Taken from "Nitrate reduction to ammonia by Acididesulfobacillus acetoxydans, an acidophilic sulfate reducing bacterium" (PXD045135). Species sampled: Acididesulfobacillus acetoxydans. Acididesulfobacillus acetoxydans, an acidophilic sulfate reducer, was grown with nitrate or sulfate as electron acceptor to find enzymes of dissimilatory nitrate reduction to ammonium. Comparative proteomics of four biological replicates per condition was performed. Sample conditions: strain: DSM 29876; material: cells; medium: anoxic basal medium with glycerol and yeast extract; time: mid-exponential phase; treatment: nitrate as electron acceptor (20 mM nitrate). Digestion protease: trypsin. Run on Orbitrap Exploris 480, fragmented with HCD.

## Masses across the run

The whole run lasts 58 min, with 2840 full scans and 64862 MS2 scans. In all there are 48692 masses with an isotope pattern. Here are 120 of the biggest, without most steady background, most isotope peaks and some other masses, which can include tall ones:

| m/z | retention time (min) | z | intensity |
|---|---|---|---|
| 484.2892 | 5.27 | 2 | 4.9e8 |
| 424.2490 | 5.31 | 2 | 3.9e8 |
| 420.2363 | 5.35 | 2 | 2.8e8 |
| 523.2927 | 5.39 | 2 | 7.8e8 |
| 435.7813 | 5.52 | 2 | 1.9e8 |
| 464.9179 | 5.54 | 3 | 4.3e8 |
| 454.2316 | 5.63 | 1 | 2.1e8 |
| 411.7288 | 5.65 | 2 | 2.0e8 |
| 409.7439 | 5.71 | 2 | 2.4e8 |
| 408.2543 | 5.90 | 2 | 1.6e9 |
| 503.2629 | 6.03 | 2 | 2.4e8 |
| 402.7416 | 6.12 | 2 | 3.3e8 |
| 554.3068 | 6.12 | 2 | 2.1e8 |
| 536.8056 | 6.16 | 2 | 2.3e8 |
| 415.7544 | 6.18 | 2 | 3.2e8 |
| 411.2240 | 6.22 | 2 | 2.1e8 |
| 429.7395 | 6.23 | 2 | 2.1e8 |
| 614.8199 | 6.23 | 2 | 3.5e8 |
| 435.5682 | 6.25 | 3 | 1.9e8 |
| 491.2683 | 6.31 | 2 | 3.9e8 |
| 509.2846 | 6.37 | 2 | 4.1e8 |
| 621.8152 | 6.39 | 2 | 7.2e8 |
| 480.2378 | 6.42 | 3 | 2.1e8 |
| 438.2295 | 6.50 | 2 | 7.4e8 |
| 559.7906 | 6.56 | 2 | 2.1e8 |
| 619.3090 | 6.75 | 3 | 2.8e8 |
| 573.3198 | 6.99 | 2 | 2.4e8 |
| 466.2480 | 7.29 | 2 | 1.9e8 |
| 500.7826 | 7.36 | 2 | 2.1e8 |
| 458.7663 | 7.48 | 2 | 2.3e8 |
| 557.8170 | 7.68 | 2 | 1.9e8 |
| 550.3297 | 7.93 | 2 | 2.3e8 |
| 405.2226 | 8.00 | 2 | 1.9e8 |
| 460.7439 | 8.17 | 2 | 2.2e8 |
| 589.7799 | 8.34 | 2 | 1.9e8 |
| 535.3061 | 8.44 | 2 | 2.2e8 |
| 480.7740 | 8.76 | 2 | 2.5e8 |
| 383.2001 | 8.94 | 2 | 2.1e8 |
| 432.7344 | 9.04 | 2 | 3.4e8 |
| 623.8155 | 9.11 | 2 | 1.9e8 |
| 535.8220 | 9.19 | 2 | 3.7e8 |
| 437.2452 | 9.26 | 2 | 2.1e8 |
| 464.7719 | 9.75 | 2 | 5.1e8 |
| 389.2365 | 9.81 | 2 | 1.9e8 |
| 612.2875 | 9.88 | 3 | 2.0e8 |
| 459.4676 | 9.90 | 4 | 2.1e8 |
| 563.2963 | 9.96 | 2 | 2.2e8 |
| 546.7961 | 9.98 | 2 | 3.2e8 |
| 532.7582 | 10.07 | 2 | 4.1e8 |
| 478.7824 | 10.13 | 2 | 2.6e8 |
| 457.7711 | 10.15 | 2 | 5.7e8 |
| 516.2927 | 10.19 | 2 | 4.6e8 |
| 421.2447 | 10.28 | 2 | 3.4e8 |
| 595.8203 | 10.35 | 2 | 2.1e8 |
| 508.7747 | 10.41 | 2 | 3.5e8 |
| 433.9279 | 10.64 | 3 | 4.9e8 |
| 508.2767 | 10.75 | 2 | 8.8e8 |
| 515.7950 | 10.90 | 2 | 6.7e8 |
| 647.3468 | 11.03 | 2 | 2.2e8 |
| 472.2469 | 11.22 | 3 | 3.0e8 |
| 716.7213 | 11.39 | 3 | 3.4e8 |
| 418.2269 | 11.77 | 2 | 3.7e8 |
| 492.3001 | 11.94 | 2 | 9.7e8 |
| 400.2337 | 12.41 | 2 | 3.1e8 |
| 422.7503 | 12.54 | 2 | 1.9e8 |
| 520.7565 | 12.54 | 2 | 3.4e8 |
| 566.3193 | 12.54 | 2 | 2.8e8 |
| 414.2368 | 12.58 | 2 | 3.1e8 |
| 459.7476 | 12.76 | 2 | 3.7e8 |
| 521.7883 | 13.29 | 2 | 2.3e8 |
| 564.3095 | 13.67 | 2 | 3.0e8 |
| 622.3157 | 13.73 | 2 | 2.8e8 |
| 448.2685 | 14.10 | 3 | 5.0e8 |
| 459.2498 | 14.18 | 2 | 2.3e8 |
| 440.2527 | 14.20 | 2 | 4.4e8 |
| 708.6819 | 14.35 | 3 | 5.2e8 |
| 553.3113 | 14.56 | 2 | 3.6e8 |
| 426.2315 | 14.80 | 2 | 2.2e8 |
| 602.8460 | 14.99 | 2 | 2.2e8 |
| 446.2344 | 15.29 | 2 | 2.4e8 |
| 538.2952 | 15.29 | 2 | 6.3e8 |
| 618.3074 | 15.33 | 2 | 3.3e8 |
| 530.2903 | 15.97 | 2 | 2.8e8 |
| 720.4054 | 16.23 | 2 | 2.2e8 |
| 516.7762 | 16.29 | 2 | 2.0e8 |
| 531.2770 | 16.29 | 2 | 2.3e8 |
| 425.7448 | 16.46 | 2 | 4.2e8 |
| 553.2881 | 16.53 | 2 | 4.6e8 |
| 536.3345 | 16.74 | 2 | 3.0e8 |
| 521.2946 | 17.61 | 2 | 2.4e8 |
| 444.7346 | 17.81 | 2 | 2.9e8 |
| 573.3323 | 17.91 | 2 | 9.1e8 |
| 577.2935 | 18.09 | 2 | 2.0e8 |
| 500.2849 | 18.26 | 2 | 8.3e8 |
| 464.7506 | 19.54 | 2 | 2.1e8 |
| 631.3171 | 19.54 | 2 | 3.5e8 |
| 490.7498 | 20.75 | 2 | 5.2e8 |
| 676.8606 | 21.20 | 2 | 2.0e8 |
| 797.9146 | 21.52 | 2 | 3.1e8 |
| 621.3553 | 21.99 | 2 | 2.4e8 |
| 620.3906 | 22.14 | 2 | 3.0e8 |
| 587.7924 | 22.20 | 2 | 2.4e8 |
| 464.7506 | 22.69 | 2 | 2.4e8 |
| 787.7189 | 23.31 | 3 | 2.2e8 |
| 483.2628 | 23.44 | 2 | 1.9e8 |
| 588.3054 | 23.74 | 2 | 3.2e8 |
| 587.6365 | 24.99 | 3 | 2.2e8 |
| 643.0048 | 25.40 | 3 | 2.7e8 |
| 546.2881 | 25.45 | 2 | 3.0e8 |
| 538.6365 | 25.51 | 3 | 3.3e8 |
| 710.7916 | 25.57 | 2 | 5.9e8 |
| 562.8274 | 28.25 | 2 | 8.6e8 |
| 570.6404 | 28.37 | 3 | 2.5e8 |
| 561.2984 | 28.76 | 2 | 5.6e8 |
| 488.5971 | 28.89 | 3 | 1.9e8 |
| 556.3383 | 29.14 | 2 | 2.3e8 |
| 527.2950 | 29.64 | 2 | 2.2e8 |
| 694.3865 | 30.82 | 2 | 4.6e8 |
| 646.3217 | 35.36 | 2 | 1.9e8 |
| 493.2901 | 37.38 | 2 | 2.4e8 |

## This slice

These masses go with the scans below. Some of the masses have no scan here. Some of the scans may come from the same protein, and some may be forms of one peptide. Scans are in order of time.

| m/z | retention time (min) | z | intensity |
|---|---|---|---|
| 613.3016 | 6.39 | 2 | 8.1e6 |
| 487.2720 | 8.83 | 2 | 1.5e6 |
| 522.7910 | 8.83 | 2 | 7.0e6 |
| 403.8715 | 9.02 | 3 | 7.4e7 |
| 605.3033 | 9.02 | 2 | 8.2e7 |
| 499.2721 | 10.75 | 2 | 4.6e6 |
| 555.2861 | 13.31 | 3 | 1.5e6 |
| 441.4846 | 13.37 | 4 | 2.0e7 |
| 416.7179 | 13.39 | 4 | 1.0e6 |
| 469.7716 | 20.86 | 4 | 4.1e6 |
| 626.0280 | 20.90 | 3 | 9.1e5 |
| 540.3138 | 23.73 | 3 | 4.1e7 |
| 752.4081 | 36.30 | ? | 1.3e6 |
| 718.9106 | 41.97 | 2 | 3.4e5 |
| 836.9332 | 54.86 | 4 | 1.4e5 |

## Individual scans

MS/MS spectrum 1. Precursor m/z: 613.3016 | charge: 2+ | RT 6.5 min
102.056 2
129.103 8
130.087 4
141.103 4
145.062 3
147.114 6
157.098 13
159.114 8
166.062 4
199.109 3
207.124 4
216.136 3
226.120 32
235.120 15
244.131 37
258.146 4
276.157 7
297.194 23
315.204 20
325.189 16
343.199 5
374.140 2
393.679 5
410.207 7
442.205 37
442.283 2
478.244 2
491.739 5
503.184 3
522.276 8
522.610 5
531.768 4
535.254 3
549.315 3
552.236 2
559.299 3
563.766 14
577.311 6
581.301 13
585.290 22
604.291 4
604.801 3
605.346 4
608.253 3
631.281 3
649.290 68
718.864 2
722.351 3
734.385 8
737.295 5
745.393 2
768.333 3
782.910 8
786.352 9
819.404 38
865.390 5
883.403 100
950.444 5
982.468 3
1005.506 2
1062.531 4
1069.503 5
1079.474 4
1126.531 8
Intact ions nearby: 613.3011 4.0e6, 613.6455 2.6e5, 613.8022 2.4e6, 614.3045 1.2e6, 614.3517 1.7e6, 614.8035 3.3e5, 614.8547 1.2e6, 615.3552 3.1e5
Best match: VGSVPHPM[+15.9949]EEK [near certain]
Source protein: Desulfoferrodoxin (DEACI_0924, A0A8S0WEM5)
Fragment annotation: {"y1": 147.114, "y2": 276.157, "y4": 552.236, "y5": 649.290, "y6": 786.352, "y6^2": 393.679, "y7": 883.403, "y7^2": 442.205, "y8": 982.468, "y8^2": 491.739, "y9": 1069.503, "y9^2": 535.254, "y10": 1126.531, "y10^2": 563.766, "b2": 157.098, "b3": 244.131, "b4": 343.199, "b6": 577.311, "b9": 950.444, "y1-17": 130.087, "y2-18": 258.146, "y5-64": 585.290, "y5-18": 631.281, "y6-64": 722.351, "y6-18": 768.333, "y7-64": 819.404, "y7-18": 865.390, "y7-64^2": 410.207, "y9-64": 1005.506, "y10-64": 1062.531, "y10-64^2": 531.768, "b3-18": 226.120, "b4-18": 325.189, "b6-18": 559.299, "a2": 129.103, "a3": 216.136, "a4": 315.204, "a6": 549.315, "prec-64^2": 581.301, "prec-18^2": 604.291, "internal GS": 145.062, "internal PH-28": 207.124, "internal PH": 235.120, "internal PM[+15.9949]E": 374.140, "internal PM[+15.9949]EE": 503.184, "internal PHPM[+15.9949]E": 608.253, "internal PHPM[+15.9949]EE": 737.295, "imm. E": 102.056}

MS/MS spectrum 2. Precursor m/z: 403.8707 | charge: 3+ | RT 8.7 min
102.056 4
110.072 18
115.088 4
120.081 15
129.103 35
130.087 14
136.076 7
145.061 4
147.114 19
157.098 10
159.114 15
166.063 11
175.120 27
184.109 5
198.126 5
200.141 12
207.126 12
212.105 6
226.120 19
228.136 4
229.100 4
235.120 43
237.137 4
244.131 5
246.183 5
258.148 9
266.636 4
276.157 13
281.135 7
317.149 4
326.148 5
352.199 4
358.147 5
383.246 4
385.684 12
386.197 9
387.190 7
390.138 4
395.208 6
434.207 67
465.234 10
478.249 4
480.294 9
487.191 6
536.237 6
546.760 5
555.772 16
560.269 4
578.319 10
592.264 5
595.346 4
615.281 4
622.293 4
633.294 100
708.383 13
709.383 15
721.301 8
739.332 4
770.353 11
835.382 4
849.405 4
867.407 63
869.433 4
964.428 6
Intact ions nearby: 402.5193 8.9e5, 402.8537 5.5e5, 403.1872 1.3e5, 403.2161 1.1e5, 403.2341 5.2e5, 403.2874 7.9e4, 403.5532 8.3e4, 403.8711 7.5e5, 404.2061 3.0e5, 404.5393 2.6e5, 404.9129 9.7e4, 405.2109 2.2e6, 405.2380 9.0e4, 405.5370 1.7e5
Compared with scan 1, the neutral mass is about 16.00 Da lighter. Recurring here: that scan's b2, b3, y1 and y2. Moved by the same mass, divided by the ion's charge: scan 1's y4 to 536.237, y5 to 633.294, y6 to 770.353, y6^2 to 385.684, y7 to 867.407.
Best match: VGSVPHPMEEK [near certain]
Source protein: Desulfoferrodoxin (DEACI_0924, A0A8S0WEM5)
Fragment annotation: {"y1": 147.114, "y2": 276.157, "y4": 536.237, "y5": 633.294, "y5^2": 317.149, "y6": 770.353, "y6^2": 385.684, "y7": 867.407, "y7^2": 434.207, "y10^2": 555.772, "b2": 157.098, "b3": 244.131, "y1-17": 130.087, "y2-18": 258.148, "y3-18": 387.190, "y5-18": 615.281, "y7-18": 849.405, "y10-18^2": 546.760, "b3-18": 226.120, "a2": 129.103, "internal GS": 145.061, "internal PH-28": 207.126, "internal PM": 229.100, "internal PH": 235.120, "internal PME": 358.147, "internal MEE": 390.138, "internal PMEE": 487.191, "internal PHPMEE": 721.301, "imm. E": 102.056, "imm. H": 110.072}

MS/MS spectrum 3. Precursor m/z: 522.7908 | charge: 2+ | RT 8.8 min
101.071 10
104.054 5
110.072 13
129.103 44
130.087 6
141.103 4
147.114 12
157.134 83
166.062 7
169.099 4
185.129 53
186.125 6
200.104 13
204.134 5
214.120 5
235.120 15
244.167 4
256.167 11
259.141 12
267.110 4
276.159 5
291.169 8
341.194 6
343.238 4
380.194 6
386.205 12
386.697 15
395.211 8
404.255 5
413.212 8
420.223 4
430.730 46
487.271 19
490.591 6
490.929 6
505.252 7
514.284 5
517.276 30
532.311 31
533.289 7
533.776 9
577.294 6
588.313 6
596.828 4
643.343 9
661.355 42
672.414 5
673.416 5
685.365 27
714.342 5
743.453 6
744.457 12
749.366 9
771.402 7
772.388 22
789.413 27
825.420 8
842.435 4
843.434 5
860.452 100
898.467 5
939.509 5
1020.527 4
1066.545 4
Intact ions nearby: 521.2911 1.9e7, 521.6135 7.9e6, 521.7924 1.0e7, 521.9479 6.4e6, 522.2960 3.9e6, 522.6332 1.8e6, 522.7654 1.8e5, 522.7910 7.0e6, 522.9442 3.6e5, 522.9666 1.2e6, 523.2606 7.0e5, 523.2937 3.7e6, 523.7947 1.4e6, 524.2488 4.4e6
Best match: ALAQEGAKEK [near certain]
Source protein: Desulfoferrodoxin (DEACI_0924, A0A8S0WEM5)
Fragment annotation: {"y1": 147.114, "y2": 276.159, "y3": 404.255, "y5": 532.311, "y6": 661.355, "y7": 789.413, "y7^2": 395.211, "y8": 860.452, "y8^2": 430.730, "y9^2": 487.271, "b2": 185.129, "b3": 256.167, "b9": 898.467, "y1-18": 129.103, "y1-17": 130.087, "y6-18": 643.343, "y7-18": 771.402, "y7-17": 772.388, "y7-18^2": 386.205, "y7-17^2": 386.697, "y8-18": 842.435, "a2": 157.134, "internal AQ": 200.104, "imm. Q": 101.071, "y8-18 13C": 843.434}

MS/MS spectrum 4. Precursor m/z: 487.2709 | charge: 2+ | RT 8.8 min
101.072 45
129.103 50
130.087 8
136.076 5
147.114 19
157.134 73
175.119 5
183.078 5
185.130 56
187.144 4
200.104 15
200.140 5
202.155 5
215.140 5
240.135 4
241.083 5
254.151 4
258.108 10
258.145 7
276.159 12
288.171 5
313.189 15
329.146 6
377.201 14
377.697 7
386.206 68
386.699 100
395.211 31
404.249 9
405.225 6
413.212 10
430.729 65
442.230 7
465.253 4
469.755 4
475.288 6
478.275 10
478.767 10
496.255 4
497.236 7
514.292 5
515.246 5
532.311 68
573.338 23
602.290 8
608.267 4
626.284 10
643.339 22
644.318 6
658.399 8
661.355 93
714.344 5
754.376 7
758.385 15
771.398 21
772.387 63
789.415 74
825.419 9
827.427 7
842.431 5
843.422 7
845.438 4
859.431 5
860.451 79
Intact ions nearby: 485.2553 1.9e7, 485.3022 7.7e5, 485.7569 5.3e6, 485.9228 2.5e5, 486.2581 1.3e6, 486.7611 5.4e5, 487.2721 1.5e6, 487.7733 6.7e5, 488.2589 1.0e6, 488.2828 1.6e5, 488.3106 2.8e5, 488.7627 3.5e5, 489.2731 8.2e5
Relative to scan 3, this peptide measures about 71.04 Da lighter. The two peak together, so the shorter may have broken off the longer in the ion source. Shared peaks include that scan's y2, y3, y5, y6, y7, y7^2, y8 and y8^2. Moved by the same mass: that scan's b3 to 185.130 (b2 here), b9 to 827.427 (b8 here).
Best match: LAQEGAKEK [near certain]
Source protein: Desulfoferrodoxin (DEACI_0924, A0A8S0WEM5)
Fragment annotation: {"y1": 147.114, "y2": 276.159, "y3": 404.249, "y4": 475.288, "y5": 532.311, "y6": 661.355, "y7": 789.415, "y7^2": 395.211, "y8": 860.451, "y8^2": 430.729, "b2": 185.130, "b3": 313.189, "b4": 442.230, "b8": 827.427, "y1-18": 129.103, "y1-17": 130.087, "y2-18": 258.145, "y6-18": 643.339, "y7-18": 771.398, "y7-17": 772.387, "y7-18^2": 386.206, "y7-17^2": 386.699, "y8-17": 843.422, "a2": 157.134, "internal AQ": 200.104, "internal AK": 200.140, "internal QE": 258.108, "internal AQE": 329.146, "imm. Q": 101.072}

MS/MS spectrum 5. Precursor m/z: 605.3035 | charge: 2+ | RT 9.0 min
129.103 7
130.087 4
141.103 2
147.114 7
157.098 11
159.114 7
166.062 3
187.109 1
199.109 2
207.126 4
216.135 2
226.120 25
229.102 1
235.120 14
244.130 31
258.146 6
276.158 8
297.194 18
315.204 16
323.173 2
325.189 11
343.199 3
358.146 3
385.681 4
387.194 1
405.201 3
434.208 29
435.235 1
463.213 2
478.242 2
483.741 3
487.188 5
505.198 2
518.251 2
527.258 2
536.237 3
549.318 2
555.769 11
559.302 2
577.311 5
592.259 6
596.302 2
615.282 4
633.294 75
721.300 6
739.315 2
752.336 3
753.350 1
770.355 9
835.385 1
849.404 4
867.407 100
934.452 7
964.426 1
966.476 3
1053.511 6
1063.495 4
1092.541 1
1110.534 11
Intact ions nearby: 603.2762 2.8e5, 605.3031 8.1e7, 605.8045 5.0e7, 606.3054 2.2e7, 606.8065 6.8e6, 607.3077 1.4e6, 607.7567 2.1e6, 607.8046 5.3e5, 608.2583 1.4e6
Same neutral mass as scan 2, at another charge and at about the same time. Recurring here: scan 2's y2, y4, y5, y6, y6^2, y7, y7^2 and y10^2.
Best match: VGSVPHPMEEK [near certain]
Source protein: Desulfoferrodoxin (DEACI_0924, A0A8S0WEM5)
Fragment annotation: {"y1": 147.114, "y2": 276.158, "y3": 405.201, "y4": 536.237, "y5": 633.294, "y6": 770.355, "y6^2": 385.681, "y7": 867.407, "y7^2": 434.208, "y8": 966.476, "y8^2": 483.741, "y9": 1053.511, "y9^2": 527.258, "y10": 1110.534, "y10^2": 555.769, "b2": 157.098, "b3": 244.130, "b4": 343.199, "b6": 577.311, "b9": 934.452, "b10": 1063.495, "y1-17": 130.087, "y2-18": 258.146, "y3-18": 387.194, "y5-18": 615.282, "y6-18": 752.336, "y7-18": 849.404, "y9-18^2": 518.251, "b3-18": 226.120, "b4-18": 325.189, "b6-18": 559.302, "a2": 129.103, "a3": 216.135, "a4": 315.204, "a6": 549.318, "prec-18^2": 596.302, "internal SV-28": 159.114, "internal SV": 187.109, "internal PH-28": 207.126, "internal PM": 229.102, "internal PH": 235.120, "internal PME": 358.146, "internal PHPM": 463.213, "internal PMEE": 487.188, "internal PHPME": 592.259, "internal PHPMEE": 721.300}

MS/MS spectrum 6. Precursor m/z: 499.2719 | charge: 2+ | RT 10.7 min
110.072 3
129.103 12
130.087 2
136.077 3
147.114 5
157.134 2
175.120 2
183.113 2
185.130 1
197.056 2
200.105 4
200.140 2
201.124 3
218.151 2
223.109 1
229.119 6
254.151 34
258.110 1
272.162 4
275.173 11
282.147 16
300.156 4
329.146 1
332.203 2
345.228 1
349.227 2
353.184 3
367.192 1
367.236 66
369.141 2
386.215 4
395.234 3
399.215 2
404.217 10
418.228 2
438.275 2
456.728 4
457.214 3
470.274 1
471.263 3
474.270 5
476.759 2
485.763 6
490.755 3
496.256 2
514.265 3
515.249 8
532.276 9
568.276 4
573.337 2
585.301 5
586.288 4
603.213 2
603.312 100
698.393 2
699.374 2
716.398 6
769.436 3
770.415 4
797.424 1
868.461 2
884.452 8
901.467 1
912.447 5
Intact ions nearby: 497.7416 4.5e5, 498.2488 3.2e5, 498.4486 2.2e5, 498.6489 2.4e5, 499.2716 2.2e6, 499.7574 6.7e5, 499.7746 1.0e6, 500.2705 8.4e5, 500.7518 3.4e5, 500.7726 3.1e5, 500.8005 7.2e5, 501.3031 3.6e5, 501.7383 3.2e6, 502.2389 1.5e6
Best match: LD[-18.0106]ALAQEGAK [long shot]
Source protein: Desulfoferrodoxin (DEACI_0924, A0A8S0WEM5), if the peptide is right
Fragment annotation: {"y1": 147.114, "y2": 218.151, "y3": 275.173, "y4": 404.217, "y5": 532.276, "y6": 603.312, "y7": 716.398, "y9": 884.452, "b3": 282.147, "b4": 395.234, "y1-18": 129.103, "y1-17": 130.087, "y2-18": 200.140, "y2-17": 201.124, "y5-18": 514.265, "y5-17": 515.249, "y6-18": 585.301, "y6-17": 586.288, "y7-18": 698.393, "y7-17": 699.374, "y8-17": 770.415, "a2": 183.113, "a3": 254.151, "a4": 367.236, "prec-17^2": 490.755, "internal AL-28": 157.134, "internal AL": 185.130, "internal AQ": 200.105, "internal QE": 258.110, "internal AQE": 329.146, "internal D[-18.0106]ALA": 353.184}

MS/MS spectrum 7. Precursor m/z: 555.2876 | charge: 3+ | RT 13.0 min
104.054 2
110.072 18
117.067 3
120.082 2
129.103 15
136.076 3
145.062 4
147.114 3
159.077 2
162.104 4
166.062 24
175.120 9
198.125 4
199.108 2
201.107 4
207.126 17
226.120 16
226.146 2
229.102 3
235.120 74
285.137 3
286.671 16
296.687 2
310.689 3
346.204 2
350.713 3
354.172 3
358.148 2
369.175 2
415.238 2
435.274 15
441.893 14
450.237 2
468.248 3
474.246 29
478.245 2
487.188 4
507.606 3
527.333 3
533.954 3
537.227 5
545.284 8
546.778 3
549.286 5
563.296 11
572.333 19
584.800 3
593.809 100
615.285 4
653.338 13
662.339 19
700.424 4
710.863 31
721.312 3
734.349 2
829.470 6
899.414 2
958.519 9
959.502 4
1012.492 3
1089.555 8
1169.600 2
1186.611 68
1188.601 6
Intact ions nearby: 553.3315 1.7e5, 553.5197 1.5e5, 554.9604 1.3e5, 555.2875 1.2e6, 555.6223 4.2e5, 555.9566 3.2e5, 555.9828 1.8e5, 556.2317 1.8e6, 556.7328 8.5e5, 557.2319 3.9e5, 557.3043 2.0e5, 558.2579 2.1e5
Best match: GSVPHPMEEKHFIR [near certain]
Source protein: Desulfoferrodoxin (DEACI_0924, A0A8S0WEM5)
Fragment annotation: {"y1": 175.120, "y3": 435.274, "y4": 572.333, "y4^2": 286.671, "y5": 700.424, "y5^2": 350.713, "y6": 829.470, "y6^2": 415.238, "y7": 958.519, "y8": 1089.555, "y8^2": 545.284, "y9": 1186.611, "y9^2": 593.809, "y10^2": 662.339, "y11^2": 710.863, "y11^3": 474.246, "b2": 145.062, "b5": 478.245, "b11^2": 615.285, "y9-17": 1169.600, "y9-18^2": 584.800, "y10-18^2": 653.338, "b3-18": 226.120, "a2": 117.067, "prec-18^3": 549.286, "internal PM-28": 201.107, "internal PH-28": 207.126, "internal PM": 229.102, "internal PH": 235.120, "internal HF": 285.137, "internal PME": 358.148, "internal PMEE": 487.188, "imm. M": 104.054, "imm. H": 110.072, "imm. F": 120.082}

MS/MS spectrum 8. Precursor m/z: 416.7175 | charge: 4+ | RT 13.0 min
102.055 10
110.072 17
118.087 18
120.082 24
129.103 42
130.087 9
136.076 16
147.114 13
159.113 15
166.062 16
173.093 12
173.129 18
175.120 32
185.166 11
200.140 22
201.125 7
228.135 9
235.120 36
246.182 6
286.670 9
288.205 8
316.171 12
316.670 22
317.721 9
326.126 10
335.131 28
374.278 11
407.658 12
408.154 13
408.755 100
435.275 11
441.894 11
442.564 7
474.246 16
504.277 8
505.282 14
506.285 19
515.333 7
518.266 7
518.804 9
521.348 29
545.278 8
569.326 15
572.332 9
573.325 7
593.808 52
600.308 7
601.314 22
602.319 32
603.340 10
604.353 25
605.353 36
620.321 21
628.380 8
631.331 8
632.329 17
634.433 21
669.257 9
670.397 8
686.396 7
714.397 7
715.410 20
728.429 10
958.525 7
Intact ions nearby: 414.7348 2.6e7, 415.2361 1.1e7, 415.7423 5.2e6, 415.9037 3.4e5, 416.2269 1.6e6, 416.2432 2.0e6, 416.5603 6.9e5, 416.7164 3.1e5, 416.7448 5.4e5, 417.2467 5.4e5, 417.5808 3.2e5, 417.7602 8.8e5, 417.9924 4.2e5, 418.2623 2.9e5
Same neutral mass as scan 7, in a different charge state and at about the same time. The peaks in common include scan 7's y1, y3, y4, y4^2, y7, y8^2, y9^2 and y11^3.
Best match: GSVPHPMEEKHFIR [near certain]
Source protein: Desulfoferrodoxin (DEACI_0924, A0A8S0WEM5)
Fragment annotation: {"y1": 175.120, "y2": 288.205, "y3": 435.275, "y4": 572.332, "y4^2": 286.670, "y7": 958.525, "y8^2": 545.278, "y9^2": 593.808, "y10^3": 441.894, "y11^3": 474.246, "imm. E": 102.055, "imm. H": 110.072, "imm. F": 120.082}

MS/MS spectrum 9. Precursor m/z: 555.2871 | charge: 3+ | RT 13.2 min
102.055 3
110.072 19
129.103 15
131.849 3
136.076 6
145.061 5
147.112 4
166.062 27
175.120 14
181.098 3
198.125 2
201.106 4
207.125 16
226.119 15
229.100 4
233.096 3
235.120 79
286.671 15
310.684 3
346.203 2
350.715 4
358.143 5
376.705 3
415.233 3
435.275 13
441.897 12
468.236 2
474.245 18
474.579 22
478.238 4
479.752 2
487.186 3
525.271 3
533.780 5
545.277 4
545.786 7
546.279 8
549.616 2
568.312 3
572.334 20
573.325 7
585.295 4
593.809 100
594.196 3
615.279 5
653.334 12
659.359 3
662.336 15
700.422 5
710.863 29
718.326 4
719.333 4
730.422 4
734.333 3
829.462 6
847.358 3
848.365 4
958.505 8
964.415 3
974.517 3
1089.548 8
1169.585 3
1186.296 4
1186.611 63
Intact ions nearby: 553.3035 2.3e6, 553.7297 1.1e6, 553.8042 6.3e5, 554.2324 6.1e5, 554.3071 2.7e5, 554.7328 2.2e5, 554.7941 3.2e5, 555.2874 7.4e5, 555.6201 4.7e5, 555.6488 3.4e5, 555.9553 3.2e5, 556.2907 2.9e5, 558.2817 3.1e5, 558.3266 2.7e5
The same neutral mass as scan 8, in a different charge state and at about the same time. The peaks in common include that scan's y1, y3, y4, y4^2, y7, y8^2, y9^2 and y11^3.
Best match: GSVPHPMEEKHFIR [near certain]
Source protein: Desulfoferrodoxin (DEACI_0924, A0A8S0WEM5)
Fragment annotation: {"y1": 175.120, "y3": 435.275, "y4": 572.334, "y4^2": 286.671, "y5": 700.422, "y5^2": 350.715, "y6": 829.462, "y6^2": 415.233, "y7": 958.505, "y7^2": 479.752, "y8": 1089.548, "y8^2": 545.277, "y9": 1186.611, "y9^2": 593.809, "y10^2": 662.336, "y11^2": 710.863, "y11^3": 474.245, "b2": 145.061, "b5": 478.238, "b9": 964.415, "b11^2": 615.279, "y9-17": 1169.585, "y9-17^2": 585.295, "y10-18^2": 653.334, "b3-18": 226.119, "prec-17^3": 549.616, "internal PM-28": 201.106, "internal PH-28": 207.125, "internal PM": 229.100, "internal PH": 235.120, "internal PME": 358.143, "internal PMEE": 487.186, "imm. E": 102.055, "imm. H": 110.072, "y11^3 13C": 474.579}

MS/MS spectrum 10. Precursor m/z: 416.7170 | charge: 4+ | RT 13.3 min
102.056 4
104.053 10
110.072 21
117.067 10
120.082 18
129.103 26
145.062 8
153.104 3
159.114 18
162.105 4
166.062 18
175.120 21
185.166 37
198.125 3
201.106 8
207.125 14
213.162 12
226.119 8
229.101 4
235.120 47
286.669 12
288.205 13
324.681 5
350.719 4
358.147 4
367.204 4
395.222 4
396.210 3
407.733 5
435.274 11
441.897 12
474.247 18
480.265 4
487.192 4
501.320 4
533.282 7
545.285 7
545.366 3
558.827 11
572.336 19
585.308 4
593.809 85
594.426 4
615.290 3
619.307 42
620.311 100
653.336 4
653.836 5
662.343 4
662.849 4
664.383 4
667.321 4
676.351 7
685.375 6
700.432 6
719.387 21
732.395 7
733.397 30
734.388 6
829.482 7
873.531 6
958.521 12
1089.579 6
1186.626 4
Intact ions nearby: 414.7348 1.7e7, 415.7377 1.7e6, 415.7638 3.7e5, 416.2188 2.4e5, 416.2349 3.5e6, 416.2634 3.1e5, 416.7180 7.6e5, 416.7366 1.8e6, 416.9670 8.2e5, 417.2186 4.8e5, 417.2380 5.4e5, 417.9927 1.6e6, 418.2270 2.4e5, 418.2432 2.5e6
The same neutral mass as scan 9, in a different charge state and at about the same time. The peaks in common include that scan's y5, y5^2, y7, y8^2, y9, y9^2, y10^2 and y11^3.
Best match: GSVPHPMEEKHFIR [near certain]
Source protein: Desulfoferrodoxin (DEACI_0924, A0A8S0WEM5)
Fragment annotation: {"y1": 175.120, "y2": 288.205, "y3": 435.274, "y4": 572.336, "y4^2": 286.669, "y5": 700.432, "y5^2": 350.719, "y6": 829.482, "y7": 958.521, "y8^2": 545.285, "y9": 1186.626, "y9^2": 593.809, "y9^3": 396.210, "y10^2": 662.343, "y10^3": 441.897, "y11^3": 474.247, "b2": 145.062, "b11^2": 615.290, "y10-18^2": 653.336, "y10-17^2": 653.836, "b3-18": 226.119, "a2": 117.067, "internal PME": 358.147, "internal PMEE": 487.192, "imm. E": 102.056, "imm. M": 104.053, "imm. H": 110.072, "imm. F": 120.082, "y10^2 13C": 662.849}

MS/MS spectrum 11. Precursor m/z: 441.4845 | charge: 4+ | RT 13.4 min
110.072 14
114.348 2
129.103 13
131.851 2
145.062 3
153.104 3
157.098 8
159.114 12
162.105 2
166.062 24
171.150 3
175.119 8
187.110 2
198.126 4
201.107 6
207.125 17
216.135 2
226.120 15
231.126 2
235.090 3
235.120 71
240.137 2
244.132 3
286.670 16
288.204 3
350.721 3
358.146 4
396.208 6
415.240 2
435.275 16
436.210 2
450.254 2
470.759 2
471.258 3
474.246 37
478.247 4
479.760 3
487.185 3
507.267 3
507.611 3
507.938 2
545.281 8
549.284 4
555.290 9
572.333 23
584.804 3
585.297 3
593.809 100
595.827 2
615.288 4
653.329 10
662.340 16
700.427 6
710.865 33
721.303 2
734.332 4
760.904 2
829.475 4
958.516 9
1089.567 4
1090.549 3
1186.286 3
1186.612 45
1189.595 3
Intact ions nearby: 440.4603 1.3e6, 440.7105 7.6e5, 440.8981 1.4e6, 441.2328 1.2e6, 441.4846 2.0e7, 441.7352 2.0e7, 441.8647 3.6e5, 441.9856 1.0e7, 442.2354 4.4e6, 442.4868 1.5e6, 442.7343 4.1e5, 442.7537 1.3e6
Relative to scan 7, this peptide measures about 99.07 Da heavier. Recurring here: scan 7's y7, y8, y8^2, y9, y9^2, y10^2, y11^2 and y11^3. Moved by the same mass: scan 7's b2 to 244.132 (b3 here).
Best match: VGSVPHPMEEKHFIR [near certain]
Source protein: Desulfoferrodoxin (DEACI_0924, A0A8S0WEM5)
Fragment annotation: {"y1": 175.119, "y2": 288.204, "y3": 435.275, "y4": 572.333, "y4^2": 286.670, "y5": 700.427, "y5^2": 350.721, "y6": 829.475, "y6^2": 415.240, "y7": 958.516, "y7^2": 479.760, "y8": 1089.567, "y8^2": 545.281, "y9": 1186.612, "y9^2": 593.809, "y9^3": 396.208, "y10^2": 662.340, "y11^2": 710.865, "y11^3": 474.246, "y12^3": 507.267, "y14^3": 555.290, "b2": 157.098, "b3": 244.132, "y7-18^2": 470.759, "y9-18^2": 584.804, "y9-17^2": 585.297, "y10-18^2": 653.329, "b3-18": 226.120, "a2": 129.103, "a3": 216.135, "internal GS": 145.062, "internal SV-28": 159.114, "internal SV": 187.110, "internal PH-28": 207.125, "internal PH": 235.120, "internal PME": 358.146, "internal PMEE": 487.185, "internal PMEEK": 615.288, "internal PHPMEE": 721.303, "imm. H": 110.072}

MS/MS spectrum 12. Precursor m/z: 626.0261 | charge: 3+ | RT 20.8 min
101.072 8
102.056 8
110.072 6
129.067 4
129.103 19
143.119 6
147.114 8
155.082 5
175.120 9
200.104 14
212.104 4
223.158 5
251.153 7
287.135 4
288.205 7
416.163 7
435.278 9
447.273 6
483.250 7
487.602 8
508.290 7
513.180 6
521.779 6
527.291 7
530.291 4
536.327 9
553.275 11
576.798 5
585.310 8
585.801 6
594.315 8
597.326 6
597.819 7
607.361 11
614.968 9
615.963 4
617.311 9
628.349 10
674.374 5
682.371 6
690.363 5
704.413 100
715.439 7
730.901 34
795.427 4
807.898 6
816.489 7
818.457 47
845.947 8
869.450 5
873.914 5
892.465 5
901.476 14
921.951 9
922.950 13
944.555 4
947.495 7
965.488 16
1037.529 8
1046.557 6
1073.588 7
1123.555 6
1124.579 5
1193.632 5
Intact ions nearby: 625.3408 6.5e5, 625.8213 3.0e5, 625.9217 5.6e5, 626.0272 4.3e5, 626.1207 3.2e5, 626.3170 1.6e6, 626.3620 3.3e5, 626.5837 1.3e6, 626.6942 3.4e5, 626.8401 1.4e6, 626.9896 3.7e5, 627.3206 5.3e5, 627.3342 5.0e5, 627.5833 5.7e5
Best match: EKHIPVVEQTDAGLLVK [very likely]
Source protein: Desulfoferrodoxin (DEACI_0924, A0A8S0WEM5)
Fragment annotation: {"y1": 147.114, "y7": 715.439, "y8": 816.489, "y9": 944.555, "y10": 1073.588, "b4": 508.290, "b6": 704.413, "y1-18": 129.103, "a1": 102.056, "internal HIPV": 447.273, "imm. Q": 101.072, "imm. H": 110.072}
Likely also present: GAGTM[+15.9949]NPATFLR, 2+, precursor 626.31. Ions: b2 129.067, y1 175.120, b4 287.135, y2 288.205, y4 536.327, y5 607.361, y7 818.457, y8 965.488

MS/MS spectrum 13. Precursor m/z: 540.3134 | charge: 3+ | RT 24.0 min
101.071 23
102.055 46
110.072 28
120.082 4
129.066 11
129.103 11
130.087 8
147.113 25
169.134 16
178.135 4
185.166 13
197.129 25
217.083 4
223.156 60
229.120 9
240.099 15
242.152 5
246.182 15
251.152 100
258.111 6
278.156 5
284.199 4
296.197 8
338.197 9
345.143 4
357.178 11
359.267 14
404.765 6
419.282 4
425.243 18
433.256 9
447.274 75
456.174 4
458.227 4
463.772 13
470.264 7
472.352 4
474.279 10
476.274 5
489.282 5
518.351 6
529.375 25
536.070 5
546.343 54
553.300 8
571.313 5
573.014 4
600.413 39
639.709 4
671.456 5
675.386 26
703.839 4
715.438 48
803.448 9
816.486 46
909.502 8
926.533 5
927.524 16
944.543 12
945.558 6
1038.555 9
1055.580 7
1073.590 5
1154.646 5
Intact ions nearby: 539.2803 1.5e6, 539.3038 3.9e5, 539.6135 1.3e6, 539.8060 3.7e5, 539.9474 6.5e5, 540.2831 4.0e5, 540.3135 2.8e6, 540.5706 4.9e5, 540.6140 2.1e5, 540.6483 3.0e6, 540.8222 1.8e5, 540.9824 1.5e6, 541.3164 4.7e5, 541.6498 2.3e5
Compared with scan 12, the neutral mass is about 257.14 Da lighter. Shared peaks include scan 12's y1, y7, y8, y9 and y10. Shifted by that mass: scan 12's b4 to 251.152 (b2 here), b6 to 447.274 (b4 here).
Best match: HIPVVEQTDAGLLVK [near certain]
Source protein: Desulfoferrodoxin (DEACI_0924, A0A8S0WEM5)
Fragment annotation: {"y1": 147.113, "y2": 246.182, "y3": 359.267, "y4": 472.352, "y5": 529.375, "y6": 600.413, "y7": 715.438, "y8": 816.486, "y9": 944.543, "y10": 1073.590, "b2": 251.152, "b4": 447.274, "b5": 546.343, "b6": 675.386, "b6^2": 338.197, "b7": 803.448, "y1-18": 129.103, "y1-17": 130.087, "y9-18": 926.533, "y9-17": 927.524, "y9-18^2": 463.772, "y10-18": 1055.580, "y11-18": 1154.646, "a2": 223.156, "a4": 419.282, "a5": 518.351, "internal AG": 129.066, "internal PV-28": 169.134, "internal PV": 197.129, "internal TD": 217.083, "internal VE": 229.120, "internal EQ-18": 240.099, "internal AGL": 242.152, "internal EQ": 258.111, "internal GLL": 284.199, "internal PVV": 296.197, "internal QTD": 345.143, "internal VEQ": 357.178, "internal PVVE": 425.243, "internal VEQT": 458.227, "internal PVVEQ": 553.300, "imm. Q": 101.071, "imm. E": 102.055, "imm. H": 110.072}

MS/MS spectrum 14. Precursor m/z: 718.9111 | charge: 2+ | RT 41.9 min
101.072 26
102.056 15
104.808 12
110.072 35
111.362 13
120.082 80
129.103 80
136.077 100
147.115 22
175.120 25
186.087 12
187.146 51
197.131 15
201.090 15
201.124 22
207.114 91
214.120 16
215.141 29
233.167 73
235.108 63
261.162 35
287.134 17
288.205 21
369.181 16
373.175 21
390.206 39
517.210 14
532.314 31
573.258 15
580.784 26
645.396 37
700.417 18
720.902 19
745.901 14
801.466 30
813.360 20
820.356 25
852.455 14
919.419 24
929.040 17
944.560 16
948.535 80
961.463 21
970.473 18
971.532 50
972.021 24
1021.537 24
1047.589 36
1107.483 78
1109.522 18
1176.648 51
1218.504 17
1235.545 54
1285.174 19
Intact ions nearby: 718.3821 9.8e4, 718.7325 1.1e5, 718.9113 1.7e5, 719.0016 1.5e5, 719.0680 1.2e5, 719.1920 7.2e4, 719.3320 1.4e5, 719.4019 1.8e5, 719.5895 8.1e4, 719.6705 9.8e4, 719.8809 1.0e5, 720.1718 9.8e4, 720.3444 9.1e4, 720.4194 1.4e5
Best match: FIEVFTANQVLR [very likely]
Source protein: Desulfoferrodoxin (DEACI_0924, A0A8S0WEM5)
Fragment annotation: {"y1": 175.120, "y2": 288.205, "y6": 700.417, "y7": 801.466, "y8": 948.535, "y10": 1176.648, "b2": 261.162, "b3": 390.206, "a2": 233.167, "imm. Q": 101.072, "imm. E": 102.056, "imm. F": 120.082}

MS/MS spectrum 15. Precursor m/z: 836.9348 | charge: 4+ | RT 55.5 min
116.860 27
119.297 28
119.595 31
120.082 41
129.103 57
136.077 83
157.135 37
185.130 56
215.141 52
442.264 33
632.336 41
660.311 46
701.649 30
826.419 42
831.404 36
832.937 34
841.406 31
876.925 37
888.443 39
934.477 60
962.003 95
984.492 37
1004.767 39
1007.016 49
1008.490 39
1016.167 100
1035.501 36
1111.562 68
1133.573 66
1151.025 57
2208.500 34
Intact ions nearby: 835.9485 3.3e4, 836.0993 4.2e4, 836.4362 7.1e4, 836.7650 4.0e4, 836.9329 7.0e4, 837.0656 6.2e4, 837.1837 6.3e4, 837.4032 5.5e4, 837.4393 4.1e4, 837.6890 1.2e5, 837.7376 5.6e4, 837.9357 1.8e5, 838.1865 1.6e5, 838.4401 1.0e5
Best match: unknown

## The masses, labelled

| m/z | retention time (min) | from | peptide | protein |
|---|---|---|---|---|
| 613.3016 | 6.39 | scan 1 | VGSVPHPM[+15.9949]EEK | Desulfoferrodoxin (A0A8S0WEM5) |
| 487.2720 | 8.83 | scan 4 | LAQEGAKEK | Desulfoferrodoxin (A0A8S0WEM5) |
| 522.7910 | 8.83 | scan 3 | ALAQEGAKEK | Desulfoferrodoxin (A0A8S0WEM5) |
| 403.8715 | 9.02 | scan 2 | VGSVPHPMEEK | Desulfoferrodoxin (A0A8S0WEM5) |
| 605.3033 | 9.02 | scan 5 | VGSVPHPMEEK | Desulfoferrodoxin (A0A8S0WEM5) |
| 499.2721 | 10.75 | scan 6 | LD[-18.0106]ALAQEGAK (only a guess) | Desulfoferrodoxin (A0A8S0WEM5), if the peptide is right |
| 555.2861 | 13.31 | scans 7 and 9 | GSVPHPMEEKHFIR | Desulfoferrodoxin (A0A8S0WEM5) |
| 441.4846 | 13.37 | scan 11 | VGSVPHPMEEKHFIR | Desulfoferrodoxin (A0A8S0WEM5) |
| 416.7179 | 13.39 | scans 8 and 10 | GSVPHPMEEKHFIR | Desulfoferrodoxin (A0A8S0WEM5) |
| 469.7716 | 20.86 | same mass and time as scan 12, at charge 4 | EKHIPVVEQTDAGLLVK | Desulfoferrodoxin (A0A8S0WEM5) |
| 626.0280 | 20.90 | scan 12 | EKHIPVVEQTDAGLLVK | Desulfoferrodoxin (A0A8S0WEM5) |
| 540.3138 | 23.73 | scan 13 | HIPVVEQTDAGLLVK | Desulfoferrodoxin (A0A8S0WEM5) |
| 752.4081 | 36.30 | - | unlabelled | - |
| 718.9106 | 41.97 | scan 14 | FIEVFTANQVLR | Desulfoferrodoxin (A0A8S0WEM5) |
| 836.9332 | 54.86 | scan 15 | unlabelled | - |

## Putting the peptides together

- Scans 1, 2, 3, 4, 5, 7, 8, 9, 10, 11, 12, 13 and 14: 8 peptides of Desulfoferrodoxin (DEACI_0924, A0A8S0WEM5). These scans cover residues 39-90 of its 126 residues. Scan 6 may belong here too.